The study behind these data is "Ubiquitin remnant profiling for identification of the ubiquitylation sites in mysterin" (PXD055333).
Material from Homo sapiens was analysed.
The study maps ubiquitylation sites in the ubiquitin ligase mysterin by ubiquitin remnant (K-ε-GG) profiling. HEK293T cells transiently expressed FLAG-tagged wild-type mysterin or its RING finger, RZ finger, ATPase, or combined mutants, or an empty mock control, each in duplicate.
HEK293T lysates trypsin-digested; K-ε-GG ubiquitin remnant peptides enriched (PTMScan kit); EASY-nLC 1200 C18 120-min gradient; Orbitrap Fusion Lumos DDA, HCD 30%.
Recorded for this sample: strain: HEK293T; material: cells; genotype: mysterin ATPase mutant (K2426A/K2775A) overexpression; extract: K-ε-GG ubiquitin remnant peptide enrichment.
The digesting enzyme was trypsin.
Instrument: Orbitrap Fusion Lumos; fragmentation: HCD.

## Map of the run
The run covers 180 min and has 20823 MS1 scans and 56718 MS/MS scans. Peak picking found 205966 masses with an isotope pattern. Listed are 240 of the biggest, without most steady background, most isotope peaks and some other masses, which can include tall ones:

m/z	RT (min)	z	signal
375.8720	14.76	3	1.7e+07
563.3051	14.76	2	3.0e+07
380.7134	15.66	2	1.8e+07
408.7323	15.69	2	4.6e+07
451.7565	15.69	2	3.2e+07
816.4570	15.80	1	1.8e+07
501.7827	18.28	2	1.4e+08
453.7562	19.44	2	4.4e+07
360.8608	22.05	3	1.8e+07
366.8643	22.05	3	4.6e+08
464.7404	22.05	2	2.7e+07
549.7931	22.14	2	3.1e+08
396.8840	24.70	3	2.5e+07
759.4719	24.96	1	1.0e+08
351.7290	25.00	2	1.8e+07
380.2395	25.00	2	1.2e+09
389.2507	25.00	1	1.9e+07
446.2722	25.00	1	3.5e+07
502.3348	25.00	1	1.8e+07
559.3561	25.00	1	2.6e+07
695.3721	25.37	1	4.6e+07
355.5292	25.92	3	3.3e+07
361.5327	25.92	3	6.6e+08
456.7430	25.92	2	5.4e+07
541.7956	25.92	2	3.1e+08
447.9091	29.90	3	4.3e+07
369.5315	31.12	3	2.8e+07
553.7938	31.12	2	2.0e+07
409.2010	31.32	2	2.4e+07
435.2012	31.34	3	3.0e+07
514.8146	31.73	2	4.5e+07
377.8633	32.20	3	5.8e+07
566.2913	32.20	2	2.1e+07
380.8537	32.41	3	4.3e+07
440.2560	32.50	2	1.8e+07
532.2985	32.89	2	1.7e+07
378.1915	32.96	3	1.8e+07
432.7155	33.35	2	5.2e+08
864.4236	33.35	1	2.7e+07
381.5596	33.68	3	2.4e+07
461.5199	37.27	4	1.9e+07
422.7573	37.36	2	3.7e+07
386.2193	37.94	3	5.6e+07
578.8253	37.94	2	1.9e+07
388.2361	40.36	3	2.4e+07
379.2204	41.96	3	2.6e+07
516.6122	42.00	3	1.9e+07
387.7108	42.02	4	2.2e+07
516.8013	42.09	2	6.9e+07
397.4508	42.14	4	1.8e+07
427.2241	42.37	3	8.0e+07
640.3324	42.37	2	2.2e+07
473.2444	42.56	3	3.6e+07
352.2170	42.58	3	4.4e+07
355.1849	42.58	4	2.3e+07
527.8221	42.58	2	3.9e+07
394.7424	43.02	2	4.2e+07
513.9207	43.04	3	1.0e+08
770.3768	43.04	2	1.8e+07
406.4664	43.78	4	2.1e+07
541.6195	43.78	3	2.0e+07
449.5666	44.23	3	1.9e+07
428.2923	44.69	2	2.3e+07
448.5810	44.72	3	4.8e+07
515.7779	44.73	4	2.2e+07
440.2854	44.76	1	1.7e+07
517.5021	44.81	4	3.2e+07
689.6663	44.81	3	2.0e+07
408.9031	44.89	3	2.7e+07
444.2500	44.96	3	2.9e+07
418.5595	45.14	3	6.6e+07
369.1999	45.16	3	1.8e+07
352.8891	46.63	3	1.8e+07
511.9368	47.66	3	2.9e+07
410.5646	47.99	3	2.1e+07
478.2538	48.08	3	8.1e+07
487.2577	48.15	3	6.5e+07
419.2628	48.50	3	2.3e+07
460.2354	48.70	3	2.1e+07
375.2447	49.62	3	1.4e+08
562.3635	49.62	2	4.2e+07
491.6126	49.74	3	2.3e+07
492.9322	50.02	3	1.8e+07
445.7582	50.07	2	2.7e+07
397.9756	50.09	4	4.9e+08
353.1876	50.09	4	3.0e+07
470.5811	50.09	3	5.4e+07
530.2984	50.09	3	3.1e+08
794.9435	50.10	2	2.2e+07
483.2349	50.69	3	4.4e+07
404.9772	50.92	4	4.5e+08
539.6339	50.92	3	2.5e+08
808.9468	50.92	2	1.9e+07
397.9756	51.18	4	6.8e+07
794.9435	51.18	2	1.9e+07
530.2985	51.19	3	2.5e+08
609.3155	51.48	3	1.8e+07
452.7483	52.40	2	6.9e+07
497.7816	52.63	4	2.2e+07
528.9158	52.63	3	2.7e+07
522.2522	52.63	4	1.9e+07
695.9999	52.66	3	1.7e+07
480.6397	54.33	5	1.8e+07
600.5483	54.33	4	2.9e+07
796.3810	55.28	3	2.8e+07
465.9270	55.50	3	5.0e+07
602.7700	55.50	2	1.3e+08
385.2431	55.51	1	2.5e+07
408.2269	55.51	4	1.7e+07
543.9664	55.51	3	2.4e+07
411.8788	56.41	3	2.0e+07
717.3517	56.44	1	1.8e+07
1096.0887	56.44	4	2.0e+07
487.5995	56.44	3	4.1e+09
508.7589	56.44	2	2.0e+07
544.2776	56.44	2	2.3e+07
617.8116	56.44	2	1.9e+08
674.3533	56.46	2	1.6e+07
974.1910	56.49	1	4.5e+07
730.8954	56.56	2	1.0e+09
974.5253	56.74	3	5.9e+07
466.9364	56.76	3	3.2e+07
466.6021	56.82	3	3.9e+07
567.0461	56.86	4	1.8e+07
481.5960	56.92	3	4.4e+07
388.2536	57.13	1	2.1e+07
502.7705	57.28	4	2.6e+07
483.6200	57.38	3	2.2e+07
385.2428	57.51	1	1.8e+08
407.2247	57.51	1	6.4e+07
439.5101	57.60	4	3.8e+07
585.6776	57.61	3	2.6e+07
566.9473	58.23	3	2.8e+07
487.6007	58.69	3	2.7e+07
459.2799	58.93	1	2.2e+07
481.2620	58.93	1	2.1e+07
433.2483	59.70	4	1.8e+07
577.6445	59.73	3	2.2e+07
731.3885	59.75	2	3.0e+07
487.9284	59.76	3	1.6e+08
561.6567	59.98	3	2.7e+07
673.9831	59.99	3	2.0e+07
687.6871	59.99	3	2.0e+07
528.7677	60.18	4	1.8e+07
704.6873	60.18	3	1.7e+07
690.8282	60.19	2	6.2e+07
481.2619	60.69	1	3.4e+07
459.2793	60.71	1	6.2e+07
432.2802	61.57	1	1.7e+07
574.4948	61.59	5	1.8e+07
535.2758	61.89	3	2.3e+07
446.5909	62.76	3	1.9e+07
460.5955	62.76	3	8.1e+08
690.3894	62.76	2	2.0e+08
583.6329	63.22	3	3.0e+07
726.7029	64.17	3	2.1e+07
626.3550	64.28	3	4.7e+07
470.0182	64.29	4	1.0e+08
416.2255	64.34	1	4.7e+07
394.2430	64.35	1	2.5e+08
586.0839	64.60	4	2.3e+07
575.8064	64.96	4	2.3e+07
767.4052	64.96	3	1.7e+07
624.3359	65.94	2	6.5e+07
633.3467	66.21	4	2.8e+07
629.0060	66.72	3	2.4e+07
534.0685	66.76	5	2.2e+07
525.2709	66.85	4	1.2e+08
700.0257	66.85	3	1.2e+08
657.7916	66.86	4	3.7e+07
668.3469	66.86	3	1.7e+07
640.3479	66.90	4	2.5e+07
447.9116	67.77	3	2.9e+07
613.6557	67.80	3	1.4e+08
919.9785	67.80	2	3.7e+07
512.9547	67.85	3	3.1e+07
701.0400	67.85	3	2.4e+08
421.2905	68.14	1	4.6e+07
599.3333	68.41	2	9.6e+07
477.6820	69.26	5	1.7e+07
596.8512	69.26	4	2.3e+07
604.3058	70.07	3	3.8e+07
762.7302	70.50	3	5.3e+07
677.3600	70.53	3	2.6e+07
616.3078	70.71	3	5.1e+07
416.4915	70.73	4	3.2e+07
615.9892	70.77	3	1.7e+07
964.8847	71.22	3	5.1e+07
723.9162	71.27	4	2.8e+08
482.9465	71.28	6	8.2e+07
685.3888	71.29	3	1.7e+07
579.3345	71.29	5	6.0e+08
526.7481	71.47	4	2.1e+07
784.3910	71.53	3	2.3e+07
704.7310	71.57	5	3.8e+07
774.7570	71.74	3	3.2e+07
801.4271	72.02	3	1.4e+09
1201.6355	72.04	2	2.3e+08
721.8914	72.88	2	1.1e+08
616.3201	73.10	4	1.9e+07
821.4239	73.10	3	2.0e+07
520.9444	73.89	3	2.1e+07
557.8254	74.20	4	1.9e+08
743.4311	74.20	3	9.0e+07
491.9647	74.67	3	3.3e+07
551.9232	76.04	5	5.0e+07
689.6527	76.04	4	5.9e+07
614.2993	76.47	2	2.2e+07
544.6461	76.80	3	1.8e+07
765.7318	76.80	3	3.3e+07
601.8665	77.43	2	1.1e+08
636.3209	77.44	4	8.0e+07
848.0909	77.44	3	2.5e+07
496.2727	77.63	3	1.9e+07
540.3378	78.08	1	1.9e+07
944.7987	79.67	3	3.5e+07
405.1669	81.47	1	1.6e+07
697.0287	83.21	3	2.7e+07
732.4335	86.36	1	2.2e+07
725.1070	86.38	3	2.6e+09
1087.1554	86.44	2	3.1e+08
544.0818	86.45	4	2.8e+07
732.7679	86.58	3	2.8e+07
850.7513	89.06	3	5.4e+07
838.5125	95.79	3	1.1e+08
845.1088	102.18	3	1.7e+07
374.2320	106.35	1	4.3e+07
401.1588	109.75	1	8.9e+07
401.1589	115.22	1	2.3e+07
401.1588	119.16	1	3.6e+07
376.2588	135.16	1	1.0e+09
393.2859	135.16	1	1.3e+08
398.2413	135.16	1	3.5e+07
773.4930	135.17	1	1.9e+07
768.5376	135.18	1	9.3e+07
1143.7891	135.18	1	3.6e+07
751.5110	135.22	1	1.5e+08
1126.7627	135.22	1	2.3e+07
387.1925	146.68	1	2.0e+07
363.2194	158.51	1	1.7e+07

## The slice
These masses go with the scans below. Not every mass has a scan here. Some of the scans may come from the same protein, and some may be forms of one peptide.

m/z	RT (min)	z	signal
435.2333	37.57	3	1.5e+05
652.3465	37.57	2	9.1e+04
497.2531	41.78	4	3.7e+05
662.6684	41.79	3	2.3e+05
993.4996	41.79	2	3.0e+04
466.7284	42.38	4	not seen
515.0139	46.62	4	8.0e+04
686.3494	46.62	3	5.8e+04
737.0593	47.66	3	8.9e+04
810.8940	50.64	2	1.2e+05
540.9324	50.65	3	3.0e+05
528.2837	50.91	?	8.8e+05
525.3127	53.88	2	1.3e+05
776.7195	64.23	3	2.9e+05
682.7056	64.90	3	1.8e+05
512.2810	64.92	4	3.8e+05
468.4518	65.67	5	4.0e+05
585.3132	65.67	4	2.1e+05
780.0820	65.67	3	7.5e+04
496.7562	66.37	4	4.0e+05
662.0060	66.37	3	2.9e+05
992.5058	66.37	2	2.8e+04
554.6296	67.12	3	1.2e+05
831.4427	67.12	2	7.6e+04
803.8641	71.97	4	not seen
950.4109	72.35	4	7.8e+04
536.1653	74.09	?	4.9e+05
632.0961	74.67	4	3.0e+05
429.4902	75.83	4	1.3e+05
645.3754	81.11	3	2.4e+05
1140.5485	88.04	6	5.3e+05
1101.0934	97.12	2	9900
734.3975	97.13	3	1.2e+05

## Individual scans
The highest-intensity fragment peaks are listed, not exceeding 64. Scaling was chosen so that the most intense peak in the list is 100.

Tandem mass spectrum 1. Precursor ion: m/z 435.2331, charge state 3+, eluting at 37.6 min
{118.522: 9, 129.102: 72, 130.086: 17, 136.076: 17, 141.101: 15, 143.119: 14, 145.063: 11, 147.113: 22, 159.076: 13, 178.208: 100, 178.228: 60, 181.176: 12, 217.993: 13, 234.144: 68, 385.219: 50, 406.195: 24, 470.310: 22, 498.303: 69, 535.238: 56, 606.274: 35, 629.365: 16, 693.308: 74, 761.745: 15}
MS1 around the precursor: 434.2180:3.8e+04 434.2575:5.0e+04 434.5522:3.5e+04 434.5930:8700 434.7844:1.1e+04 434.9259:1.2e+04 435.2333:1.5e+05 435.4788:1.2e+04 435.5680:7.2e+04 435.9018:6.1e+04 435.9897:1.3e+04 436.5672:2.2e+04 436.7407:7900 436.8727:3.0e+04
Assignments: 147.113 y1 +K, 234.144 y2 +S, 406.195 y4 +GD, 535.238 y5 +E, 606.274 y6 +A, 693.308 y7 +S, 385.219 b3 +K(gg)AA, 498.303 b4 +I, 129.102 y1-H2O, 130.086 y1-NH3, 470.310 a4, 159.076 int(SA)
Ranked matches:
1. K(gg)AAIISAEGDSK - confident, 99%
Source protein: Prohibitin 1 (PHB1, P35232)

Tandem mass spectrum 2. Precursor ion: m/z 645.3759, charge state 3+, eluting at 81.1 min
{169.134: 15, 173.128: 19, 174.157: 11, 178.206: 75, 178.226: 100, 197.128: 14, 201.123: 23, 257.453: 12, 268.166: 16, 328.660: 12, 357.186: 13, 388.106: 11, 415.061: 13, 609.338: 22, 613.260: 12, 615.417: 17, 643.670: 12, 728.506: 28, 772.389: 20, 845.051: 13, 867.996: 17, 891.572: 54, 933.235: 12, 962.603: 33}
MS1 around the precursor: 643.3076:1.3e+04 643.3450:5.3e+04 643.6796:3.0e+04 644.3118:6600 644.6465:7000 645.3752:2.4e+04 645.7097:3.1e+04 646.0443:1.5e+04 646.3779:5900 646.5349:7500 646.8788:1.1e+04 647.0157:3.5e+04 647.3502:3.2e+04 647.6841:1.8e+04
Assignments: 615.417 y4, 728.506 y5 +L, 891.572 y6 +Y, 962.603 y7 +A, 201.123 b2 +LS, 173.128 a2, 268.166 int(PVA), 609.338 int(PVAVQN)
Ranked matches:
1. LSPVAVQNYAYLK(gg)LLK - likely, 75%
2. LSPVAVQNYAYLKLLK(gg) - unlikely, 10%
Source protein: T-complex protein 11-like protein 1 (TCP11L1, Q9NUJ3)

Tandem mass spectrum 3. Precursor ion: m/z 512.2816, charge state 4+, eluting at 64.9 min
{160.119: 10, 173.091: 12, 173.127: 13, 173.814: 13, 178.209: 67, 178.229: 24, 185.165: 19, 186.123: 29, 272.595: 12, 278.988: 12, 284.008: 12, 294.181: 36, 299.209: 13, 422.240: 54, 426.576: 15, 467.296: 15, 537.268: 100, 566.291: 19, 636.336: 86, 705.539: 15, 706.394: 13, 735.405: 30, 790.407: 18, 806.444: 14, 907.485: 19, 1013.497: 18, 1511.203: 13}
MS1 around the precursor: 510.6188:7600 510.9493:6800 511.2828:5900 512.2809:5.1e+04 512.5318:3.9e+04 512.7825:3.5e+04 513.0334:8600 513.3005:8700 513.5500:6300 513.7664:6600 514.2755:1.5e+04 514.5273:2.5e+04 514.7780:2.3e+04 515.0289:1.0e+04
Assignments: 294.181 y2 +FK, 422.240 y4 +GA, 537.268 y5 +D, 636.336 y6 +V, 735.405 y7 +V, 806.444 y8 +A, 907.485 y9 +T, 790.407 y14^2, 299.209 b3 +IGK, 467.296 b5 +PA, 173.091 int(AT), 186.123 int(GK)
Ranked matches:
1. IGKPAPDFK(gg)ATAVVDGAFK - confident, 98%
Source protein: Peroxiredoxin-2 (PRDX2, P32119)

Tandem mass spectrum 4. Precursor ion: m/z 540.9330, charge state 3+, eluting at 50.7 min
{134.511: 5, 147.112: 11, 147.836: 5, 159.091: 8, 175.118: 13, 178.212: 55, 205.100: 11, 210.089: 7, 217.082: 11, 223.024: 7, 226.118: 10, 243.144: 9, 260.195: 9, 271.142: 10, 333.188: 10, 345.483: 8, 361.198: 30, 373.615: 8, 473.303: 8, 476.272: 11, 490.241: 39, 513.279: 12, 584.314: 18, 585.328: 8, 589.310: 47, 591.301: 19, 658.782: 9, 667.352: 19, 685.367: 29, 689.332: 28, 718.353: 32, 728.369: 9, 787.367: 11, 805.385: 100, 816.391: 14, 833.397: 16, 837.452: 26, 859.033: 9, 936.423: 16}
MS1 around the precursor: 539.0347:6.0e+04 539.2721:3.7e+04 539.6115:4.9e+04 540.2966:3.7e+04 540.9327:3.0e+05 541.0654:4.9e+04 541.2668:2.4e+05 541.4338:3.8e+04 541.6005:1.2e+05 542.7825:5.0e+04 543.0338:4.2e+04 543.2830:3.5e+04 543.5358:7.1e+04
Assignments: 175.118 y1 +R, 361.198 y2 +W, 490.241 y3 +E, 589.310 y4 +V, 718.353 y5 +E, 805.385 y6 +S, 936.423 y7 +M, 513.279 b4, 584.314 b5 +A, 685.367 b6 +T, 787.367 y6-H2O, 667.352 b6-H2O, 217.082 int(SE), 271.142 int(QAA), 159.091 imm. W
Ranked matches:
1. AK(gg)QAATMSEVEWR - confident, 99%
Source protein: Signal recognition particle subunit SRP68 (SRP68, Q9UHB9)

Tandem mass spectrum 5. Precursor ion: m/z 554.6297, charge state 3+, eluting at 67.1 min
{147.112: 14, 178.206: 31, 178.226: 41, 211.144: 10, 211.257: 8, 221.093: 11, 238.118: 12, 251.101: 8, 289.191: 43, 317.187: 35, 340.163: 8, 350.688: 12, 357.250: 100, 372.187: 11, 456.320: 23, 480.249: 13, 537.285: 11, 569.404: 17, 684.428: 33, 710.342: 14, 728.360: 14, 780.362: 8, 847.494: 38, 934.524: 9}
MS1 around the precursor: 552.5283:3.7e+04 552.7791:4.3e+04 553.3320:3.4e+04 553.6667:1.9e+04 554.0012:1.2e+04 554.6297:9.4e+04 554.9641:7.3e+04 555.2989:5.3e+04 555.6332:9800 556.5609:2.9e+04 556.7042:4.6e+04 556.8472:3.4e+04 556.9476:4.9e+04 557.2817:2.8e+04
Assignments: 147.112 y1 +K, 357.250 y3 +PL, 456.320 y4 +V, 569.404 y5 +L, 684.428 y6 +D, 847.494 y7 +Y, 934.524 y8 +S, 372.187 b2 +EK(gg), 728.360 b5 +ENL, 710.342 b5-H2O, 211.144 int(PL), 251.101 int(SY)
Ranked matches:
1. EK(gg)ENLSYDLVPLK - confident, 99%
Source protein: Heat shock protein 105 kDa (HSPH1, Q92598)

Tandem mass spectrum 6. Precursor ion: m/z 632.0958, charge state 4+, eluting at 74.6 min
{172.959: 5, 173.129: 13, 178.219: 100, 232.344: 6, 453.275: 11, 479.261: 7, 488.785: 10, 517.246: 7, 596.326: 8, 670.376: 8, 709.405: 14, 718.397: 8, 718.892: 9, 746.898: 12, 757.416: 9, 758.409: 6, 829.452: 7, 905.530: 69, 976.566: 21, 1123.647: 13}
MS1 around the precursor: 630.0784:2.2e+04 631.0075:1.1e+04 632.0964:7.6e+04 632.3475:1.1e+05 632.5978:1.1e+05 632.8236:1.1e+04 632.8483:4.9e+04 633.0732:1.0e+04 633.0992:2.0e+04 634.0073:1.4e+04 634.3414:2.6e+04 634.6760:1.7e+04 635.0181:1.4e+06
Assignments: 596.326 y5, 709.405 y6 +I, 905.530 y8 +PV, 453.275 y8^2, 976.566 y9 +A, 488.785 y9^2, 1123.647 y10 +F, 718.397 y13^2 +PTN, 479.261 y13^3, 746.898 y14^2 +G, 757.416 b6, 173.129 a2, 718.892 y13^2 iso1
Ranked matches:
1. SLK(gg)SVQLYGPTNFAPVINHVAR - probable, 90%
Source protein: Copine-8 (CPNE8, Q86YQ8)

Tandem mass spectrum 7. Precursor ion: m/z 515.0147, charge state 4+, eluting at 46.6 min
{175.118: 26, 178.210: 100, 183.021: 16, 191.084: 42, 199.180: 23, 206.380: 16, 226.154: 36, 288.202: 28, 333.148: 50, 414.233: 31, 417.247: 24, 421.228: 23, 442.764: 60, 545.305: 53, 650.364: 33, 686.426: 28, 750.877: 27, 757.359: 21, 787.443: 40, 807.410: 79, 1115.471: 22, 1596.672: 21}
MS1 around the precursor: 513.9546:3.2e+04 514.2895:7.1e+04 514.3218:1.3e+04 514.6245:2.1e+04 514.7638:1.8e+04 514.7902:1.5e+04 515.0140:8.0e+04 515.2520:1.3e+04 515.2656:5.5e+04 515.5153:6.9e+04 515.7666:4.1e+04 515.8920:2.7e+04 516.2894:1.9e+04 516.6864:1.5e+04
Assignments: 175.118 y1 +R, 288.202 y2 +I, 417.247 y3 +E, 545.305 y4 +Q, 787.443 y5 +K(gg), 807.410 y12^2, 191.084 a2
Ranked matches:
1. MSPKPELTEEQK(gg)QEIR - probable, 90%
Source protein: Centrin-2 (CETN2, P41208)

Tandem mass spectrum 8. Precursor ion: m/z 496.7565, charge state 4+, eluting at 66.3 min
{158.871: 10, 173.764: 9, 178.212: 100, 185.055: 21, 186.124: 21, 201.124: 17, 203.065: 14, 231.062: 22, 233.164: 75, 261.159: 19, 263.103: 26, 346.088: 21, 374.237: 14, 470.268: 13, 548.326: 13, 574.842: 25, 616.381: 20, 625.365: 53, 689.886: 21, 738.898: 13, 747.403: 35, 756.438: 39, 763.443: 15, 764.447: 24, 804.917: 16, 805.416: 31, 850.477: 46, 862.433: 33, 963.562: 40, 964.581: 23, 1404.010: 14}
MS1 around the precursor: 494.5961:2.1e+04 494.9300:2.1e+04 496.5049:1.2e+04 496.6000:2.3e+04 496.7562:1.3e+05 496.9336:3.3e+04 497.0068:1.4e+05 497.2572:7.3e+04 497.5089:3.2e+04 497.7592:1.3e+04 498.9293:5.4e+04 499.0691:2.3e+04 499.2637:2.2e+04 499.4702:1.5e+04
Assignments: 374.237 y3 +NLK, 616.381 y4 +K(gg), 763.443 y5 +F, 850.477 y6 +S, 963.562 y7 +I, 574.842 y9^2 +GK, 625.365 y10^2 +T, 689.886 y11^2 +E, 747.403 y12^2 +D, 804.917 y13^2 +D, 862.433 y14^2 +D, 261.159 b2 +LF, 738.898 y12-NH3^2, 233.164 a2, 186.124 int(GK), 201.124 int(IS), 203.065 int(DD-CO), 231.062 int(DD), 263.103 int(FD), 346.088 int(DDD)
Ranked matches:
1. LFDDDETGKISFK(gg)NLK - confident, 99%
Source protein: Centrin-2 (CETN2, P41208) (or a close relative)

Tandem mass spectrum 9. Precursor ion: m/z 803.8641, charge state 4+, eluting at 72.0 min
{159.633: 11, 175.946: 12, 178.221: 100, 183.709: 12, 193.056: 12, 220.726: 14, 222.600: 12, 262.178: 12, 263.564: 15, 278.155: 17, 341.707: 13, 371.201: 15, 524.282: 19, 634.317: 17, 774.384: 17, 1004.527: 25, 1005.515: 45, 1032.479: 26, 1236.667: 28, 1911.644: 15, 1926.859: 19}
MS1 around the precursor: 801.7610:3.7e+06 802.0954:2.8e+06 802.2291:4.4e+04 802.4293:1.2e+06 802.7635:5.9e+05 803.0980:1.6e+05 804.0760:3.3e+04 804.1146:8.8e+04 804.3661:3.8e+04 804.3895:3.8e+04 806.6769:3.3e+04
Assignments: 524.282 y4, 774.384 y6 +SY, 1032.479 y8 +EE
Ranked matches:
1. K(gg)EDALLYQSKGYNDDYYEESYFTTR - unlikely, 30%
2. KEDALLYQSK(gg)GYNDDYYEESYFTTR - unlikely, 25%
Source protein: Emerin (EMD, P50402), if the peptide is right

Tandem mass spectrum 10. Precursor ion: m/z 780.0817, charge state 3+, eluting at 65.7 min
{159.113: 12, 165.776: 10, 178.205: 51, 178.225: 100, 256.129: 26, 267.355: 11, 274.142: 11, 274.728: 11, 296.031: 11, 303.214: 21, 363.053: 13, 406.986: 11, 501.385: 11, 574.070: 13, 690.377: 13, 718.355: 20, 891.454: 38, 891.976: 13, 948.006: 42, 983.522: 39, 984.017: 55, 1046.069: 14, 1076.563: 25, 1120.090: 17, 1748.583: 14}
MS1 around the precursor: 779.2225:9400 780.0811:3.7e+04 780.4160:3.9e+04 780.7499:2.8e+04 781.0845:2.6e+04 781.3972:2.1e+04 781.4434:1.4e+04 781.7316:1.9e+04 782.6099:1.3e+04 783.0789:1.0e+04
Assignments: 303.214 y2 +KR, 718.355 y6, 690.377 y12^2, 891.454 y14^2 +C(cam)K(gg), 948.006 y15^2 +L, 983.522 y16^2 +A, 1076.563 y18^2 +SV, 1120.090 y19^2 +S, 274.142 b3 +VSS, 256.129 b3-H2O, 159.113 a2, 984.017 y16^2 iso1
Ranked matches:
1. VSSVALC(cam)K(gg)LLQHGINADDKR - probable, 90%
Source protein: Importin-9 (IPO9, Q96P70)

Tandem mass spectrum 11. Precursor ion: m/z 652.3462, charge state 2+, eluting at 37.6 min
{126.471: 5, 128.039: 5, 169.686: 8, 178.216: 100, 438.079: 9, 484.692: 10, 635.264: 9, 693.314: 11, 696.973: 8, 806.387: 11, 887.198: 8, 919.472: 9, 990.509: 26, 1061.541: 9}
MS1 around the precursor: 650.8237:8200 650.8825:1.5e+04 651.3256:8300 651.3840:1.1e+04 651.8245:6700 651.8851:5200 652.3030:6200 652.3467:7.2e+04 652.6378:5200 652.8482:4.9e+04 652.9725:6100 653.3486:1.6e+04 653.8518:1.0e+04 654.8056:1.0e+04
Assignments: 806.387 y8, 919.472 y9 +I, 990.509 y10 +A, 1061.541 y11 +A
Ranked matches:
1. K(gg)AAIISAEGDSK - probable, 90%
Source protein: Prohibitin 1 (PHB1, P35232)

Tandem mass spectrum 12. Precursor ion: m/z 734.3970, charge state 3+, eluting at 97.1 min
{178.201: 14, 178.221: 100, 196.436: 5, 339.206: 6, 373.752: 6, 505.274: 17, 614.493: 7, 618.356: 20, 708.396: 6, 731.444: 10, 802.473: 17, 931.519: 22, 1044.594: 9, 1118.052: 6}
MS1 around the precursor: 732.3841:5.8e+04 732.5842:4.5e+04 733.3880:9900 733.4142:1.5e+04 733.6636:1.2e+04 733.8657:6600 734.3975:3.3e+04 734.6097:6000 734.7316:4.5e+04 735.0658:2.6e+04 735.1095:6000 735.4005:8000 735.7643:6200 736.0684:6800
Assignments: 505.274 y4, 618.356 y5 +I, 731.444 y6 +L, 802.473 y7 +A, 931.519 y8 +E, 1044.594 y9 +L, 708.396 y11^2 +EK(gg)
Ranked matches:
1. SGGTEGLLAEK(gg)LEALITQTR - probable, 90%
Source protein: Signal recognition particle subunit SRP68 (SRP68, Q9UHB9)

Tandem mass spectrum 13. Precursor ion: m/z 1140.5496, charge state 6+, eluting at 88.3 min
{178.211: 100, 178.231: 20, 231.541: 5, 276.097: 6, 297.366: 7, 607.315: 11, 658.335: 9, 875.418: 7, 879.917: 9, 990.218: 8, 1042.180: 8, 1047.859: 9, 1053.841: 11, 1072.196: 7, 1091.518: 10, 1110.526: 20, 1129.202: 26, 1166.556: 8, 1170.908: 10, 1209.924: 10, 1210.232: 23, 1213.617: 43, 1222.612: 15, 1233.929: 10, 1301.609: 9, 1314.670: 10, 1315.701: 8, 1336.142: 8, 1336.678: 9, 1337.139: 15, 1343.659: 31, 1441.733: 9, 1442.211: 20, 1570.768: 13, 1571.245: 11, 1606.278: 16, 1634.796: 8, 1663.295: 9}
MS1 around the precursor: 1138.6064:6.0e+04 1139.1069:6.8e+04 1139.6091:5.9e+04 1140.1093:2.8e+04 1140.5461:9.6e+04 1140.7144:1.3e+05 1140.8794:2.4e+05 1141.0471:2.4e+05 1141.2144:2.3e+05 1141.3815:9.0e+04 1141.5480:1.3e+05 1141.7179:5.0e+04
Assignments: no assignments
Ranked matches: none found

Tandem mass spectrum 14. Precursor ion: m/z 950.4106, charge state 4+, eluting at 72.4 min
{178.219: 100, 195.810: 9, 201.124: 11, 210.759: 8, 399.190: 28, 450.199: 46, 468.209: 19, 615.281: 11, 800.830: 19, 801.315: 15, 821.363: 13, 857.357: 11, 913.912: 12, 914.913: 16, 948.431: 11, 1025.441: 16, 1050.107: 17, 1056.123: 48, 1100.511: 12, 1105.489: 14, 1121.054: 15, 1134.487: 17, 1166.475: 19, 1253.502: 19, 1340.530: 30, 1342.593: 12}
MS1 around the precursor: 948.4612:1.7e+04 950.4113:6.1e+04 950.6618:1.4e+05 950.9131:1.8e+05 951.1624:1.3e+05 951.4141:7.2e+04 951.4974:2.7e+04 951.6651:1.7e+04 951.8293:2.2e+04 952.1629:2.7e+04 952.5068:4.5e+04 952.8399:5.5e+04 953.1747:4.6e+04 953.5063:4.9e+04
Assignments: 821.363 y5, 1166.475 y8 +SEE, 1253.502 y9 +S, 1340.530 y10 +S, 1056.123 y26^3, 399.190 b4, 468.209 b5-H2O, 615.281 b6-H2O
Ranked matches:
1. (pyro)-QSVTSFPDADAFHHQVHDDDLLSSSEEEC(cam)K(gg)DR - possible, 60%
Source protein: Emerin (EMD, P50402), if the peptide is right

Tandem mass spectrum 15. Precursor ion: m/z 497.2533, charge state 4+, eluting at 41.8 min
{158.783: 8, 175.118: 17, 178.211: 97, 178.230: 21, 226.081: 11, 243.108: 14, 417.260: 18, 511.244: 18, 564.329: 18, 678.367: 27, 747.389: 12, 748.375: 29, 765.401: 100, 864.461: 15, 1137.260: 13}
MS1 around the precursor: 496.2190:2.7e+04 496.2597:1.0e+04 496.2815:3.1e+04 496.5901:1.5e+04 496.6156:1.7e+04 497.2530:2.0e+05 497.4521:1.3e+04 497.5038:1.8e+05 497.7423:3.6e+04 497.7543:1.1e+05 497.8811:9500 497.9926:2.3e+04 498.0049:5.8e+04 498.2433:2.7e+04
Assignments: 175.118 y1 +R, 417.260 y2 +K(gg), 564.329 y3 +F, 678.367 y4 +N, 765.401 y5 +S, 864.461 y6 +V, 243.108 b2 +NQ, 511.244 b9^2, 747.389 y5-H2O, 748.375 y5-NH3, 226.081 b2-NH3
Ranked matches:
1. NQQITHANNTVSNFK(gg)R - confident, 99%
Source protein: Heat shock protein 105 kDa (HSPH1, Q92598)

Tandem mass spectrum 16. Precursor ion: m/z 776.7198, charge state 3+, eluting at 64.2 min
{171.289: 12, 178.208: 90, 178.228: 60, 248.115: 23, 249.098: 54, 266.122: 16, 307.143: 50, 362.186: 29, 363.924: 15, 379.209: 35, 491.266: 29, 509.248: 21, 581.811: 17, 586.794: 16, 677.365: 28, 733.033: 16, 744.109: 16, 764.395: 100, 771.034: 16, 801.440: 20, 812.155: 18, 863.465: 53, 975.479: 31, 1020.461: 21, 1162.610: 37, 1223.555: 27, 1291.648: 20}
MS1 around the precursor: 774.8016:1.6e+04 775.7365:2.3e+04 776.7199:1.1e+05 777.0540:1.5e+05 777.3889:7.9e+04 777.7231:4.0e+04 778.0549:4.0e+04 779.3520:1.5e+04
Assignments: 307.143 y2 +C(cam)K, 491.266 y4 +AL, 677.365 y6 +SV, 764.395 y7 +S, 863.465 y8 +V, 1162.610 y10 +GK(gg), 581.811 y10^2, 1291.648 y11 +E, 975.479 y16^2, 266.122 b2 +QH, 379.209 b3 +L, 1223.555 b10, 248.115 b2-H2O, 249.098 b2-NH3, 362.186 b3-NH3, 509.248 b4-NH3, 1020.461 b8-NH3, 771.034 precursor-NH3^3
Ranked matches:
1. QHLFYGQYEGK(gg)VSSVALC(cam)K - confident, 99%
Source protein: Importin-9 (IPO9, Q96P70)

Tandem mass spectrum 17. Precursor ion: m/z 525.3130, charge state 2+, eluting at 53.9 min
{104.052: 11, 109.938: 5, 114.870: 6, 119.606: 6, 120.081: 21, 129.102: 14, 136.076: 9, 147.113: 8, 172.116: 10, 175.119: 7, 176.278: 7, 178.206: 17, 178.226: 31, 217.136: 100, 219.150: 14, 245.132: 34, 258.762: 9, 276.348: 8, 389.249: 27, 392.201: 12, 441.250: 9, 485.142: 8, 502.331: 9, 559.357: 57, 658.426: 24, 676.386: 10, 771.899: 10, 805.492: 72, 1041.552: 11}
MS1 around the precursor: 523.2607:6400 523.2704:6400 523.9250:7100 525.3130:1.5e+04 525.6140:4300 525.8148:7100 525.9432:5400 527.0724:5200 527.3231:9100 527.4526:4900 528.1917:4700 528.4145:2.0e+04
Assignments: 147.113 y1 +K, 389.249 y2 +K(gg), 502.331 y3 +I, 559.357 y4 +G, 658.426 y5 +V, 805.492 y6 +F, 245.132 b2 +MI, 392.201 b3 +F, 129.102 y1-H2O, 217.136 a2, 104.052 imm. M, 120.081 imm. F
Ranked matches:
1. MIFVGIK(gg)K - confident, 99%
Source protein: Cytochrome c (CYCS, P99999)

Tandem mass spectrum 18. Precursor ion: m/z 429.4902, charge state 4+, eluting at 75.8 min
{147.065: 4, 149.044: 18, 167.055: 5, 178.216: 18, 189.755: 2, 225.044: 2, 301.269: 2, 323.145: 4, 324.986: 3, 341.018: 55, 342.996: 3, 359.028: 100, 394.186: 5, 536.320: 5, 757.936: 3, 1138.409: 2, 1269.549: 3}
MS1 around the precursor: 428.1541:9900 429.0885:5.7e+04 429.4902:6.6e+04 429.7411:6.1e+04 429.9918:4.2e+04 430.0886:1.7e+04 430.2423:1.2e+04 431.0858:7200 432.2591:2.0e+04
Assignments: 536.320 y4, 323.145 b3 +NHA, 394.186 b4 +A
Ranked matches:
1. NHAAPFSK(gg)VLTFLR - possible, 60%
Source protein: Heat shock protein 105 kDa (HSPH1, Q92598), if the peptide is right

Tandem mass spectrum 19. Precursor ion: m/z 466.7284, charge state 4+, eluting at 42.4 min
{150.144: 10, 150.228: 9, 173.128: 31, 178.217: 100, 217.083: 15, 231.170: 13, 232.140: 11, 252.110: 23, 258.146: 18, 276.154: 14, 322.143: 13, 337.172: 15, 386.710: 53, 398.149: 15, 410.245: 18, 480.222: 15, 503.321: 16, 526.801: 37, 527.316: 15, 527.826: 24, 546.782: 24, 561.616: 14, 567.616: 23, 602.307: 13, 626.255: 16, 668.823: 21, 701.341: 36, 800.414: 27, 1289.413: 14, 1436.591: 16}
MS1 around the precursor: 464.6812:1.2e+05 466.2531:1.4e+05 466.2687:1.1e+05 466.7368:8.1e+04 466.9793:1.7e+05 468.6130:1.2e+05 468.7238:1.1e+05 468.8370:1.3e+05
Assignments: 276.154 y2 +EK, 503.321 y4 +KV, 546.782 y8^2, 668.823 y10^2 +DE, 567.616 y13^3 +NHI, 322.143 b5^2, 258.146 y2-H2O, 602.307 y9-H2O^2, 398.149 b3-NH3, 626.255 b5-NH3, 480.222 int(NHID)
Ranked matches:
1. YNHIDESEMK(gg)KVEK - likely, 75%
2. YNHIDESEMKK(gg)VEK - unlikely, 15%
Source protein: Heat shock protein 105 kDa (HSPH1, Q92598)

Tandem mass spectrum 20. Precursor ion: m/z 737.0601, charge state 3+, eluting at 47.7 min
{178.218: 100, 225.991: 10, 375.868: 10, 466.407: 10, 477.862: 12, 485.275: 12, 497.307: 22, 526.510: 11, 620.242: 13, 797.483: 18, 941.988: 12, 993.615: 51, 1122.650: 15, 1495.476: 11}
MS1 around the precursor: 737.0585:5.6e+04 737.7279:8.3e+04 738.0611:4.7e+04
Assignments: 797.483 y7, 993.615 y9 +PV, 497.307 y9^2, 1122.650 y10 +E, 485.275 b3 +IK(gg)E
Ranked matches:
1. IK(gg)ELNNTC(cam)EPVVTQPKPK - possible, 60%
Source protein: Heat shock protein 105 kDa (HSPH1, Q92598), if the peptide is right

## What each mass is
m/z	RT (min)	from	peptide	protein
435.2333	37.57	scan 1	K(gg)AAIISAEGDSK	PHB1
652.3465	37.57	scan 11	K(gg)AAIISAEGDSK	PHB1
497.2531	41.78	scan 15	NQQITHANNTVSNFK(gg)R	HSPH1
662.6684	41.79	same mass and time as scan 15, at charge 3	NQQITHANNTVSNFK(gg)R	HSPH1
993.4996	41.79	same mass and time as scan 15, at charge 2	NQQITHANNTVSNFK(gg)R	HSPH1
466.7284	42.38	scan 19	YNHIDESEMK(gg)KVEK (site uncertain)	HSPH1
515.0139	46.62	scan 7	MSPKPELTEEQK(gg)QEIR	CETN2
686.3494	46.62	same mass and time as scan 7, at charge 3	MSPKPELTEEQK(gg)QEIR	CETN2
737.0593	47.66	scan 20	IK(gg)ELNNTC(cam)EPVVTQPKPK (uncertain)	HSPH1, if the peptide is right
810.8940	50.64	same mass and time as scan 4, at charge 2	AK(gg)QAATMSEVEWR	SRP68
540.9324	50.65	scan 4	AK(gg)QAATMSEVEWR	SRP68
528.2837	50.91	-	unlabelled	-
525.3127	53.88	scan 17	MIFVGIK(gg)K	CYCS
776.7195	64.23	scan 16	QHLFYGQYEGK(gg)VSSVALC(cam)K	IPO9
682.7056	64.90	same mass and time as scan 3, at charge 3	IGKPAPDFK(gg)ATAVVDGAFK	PRDX2
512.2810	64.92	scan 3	IGKPAPDFK(gg)ATAVVDGAFK	PRDX2
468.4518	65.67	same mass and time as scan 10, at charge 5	VSSVALC(cam)K(gg)LLQHGINADDKR	IPO9
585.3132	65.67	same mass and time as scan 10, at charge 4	VSSVALC(cam)K(gg)LLQHGINADDKR	IPO9
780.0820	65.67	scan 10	VSSVALC(cam)K(gg)LLQHGINADDKR	IPO9
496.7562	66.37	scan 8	LFDDDETGKISFK(gg)NLK	CETN2 (or a close relative)
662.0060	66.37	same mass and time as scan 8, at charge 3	LFDDDETGKISFK(gg)NLK	CETN2 (or a close relative)
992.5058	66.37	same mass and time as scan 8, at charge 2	LFDDDETGKISFK(gg)NLK	CETN2 (or a close relative)
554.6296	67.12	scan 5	EK(gg)ENLSYDLVPLK	HSPH1
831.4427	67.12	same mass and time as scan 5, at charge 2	EK(gg)ENLSYDLVPLK	HSPH1
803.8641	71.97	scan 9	K(gg)EDALLYQSKGYNDDYYEESYFTTR (only a guess)	EMD, if the peptide is right
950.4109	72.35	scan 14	(pyro)-QSVTSFPDADAFHHQVHDDDLLSSSEEEC(cam)K(gg)DR (uncertain)	EMD, if the peptide is right
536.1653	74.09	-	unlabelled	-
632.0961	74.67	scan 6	SLK(gg)SVQLYGPTNFAPVINHVAR	CPNE8
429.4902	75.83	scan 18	NHAAPFSK(gg)VLTFLR (uncertain)	HSPH1, if the peptide is right
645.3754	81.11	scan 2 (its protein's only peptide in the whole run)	LSPVAVQNYAYLK(gg)LLK (site uncertain)	TCP11L1 (rests on one peptide)
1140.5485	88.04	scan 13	unlabelled	-
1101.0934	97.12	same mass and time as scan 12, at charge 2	SGGTEGLLAEK(gg)LEALITQTR	SRP68
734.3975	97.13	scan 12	SGGTEGLLAEK(gg)LEALITQTR	SRP68

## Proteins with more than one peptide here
- Scans 4 and 12: 2 peptides of Signal recognition particle subunit SRP68 (SRP68, Q9UHB9). These scans cover residues 267-299 of its 627 residues.
- Scans 5, 15 and 19: 3 peptides of Heat shock protein 105 kDa (HSPH1, Q92598). These scans cover residues 54-69, 83-95 and 740-753 of its 858 residues. Scans 18 and 20 may belong here too.
- Scans 7 and 8: 2 peptides of Centrin-2 (CETN2, P41208). These scans cover residues 19-34 and 112-127 of its 172 residues. 1 of the peptides could also come from a close relative.
- Scans 10 and 16: 2 peptides of Importin-9 (IPO9, Q96P70). These scans cover residues 847-877 of its 1041 residues.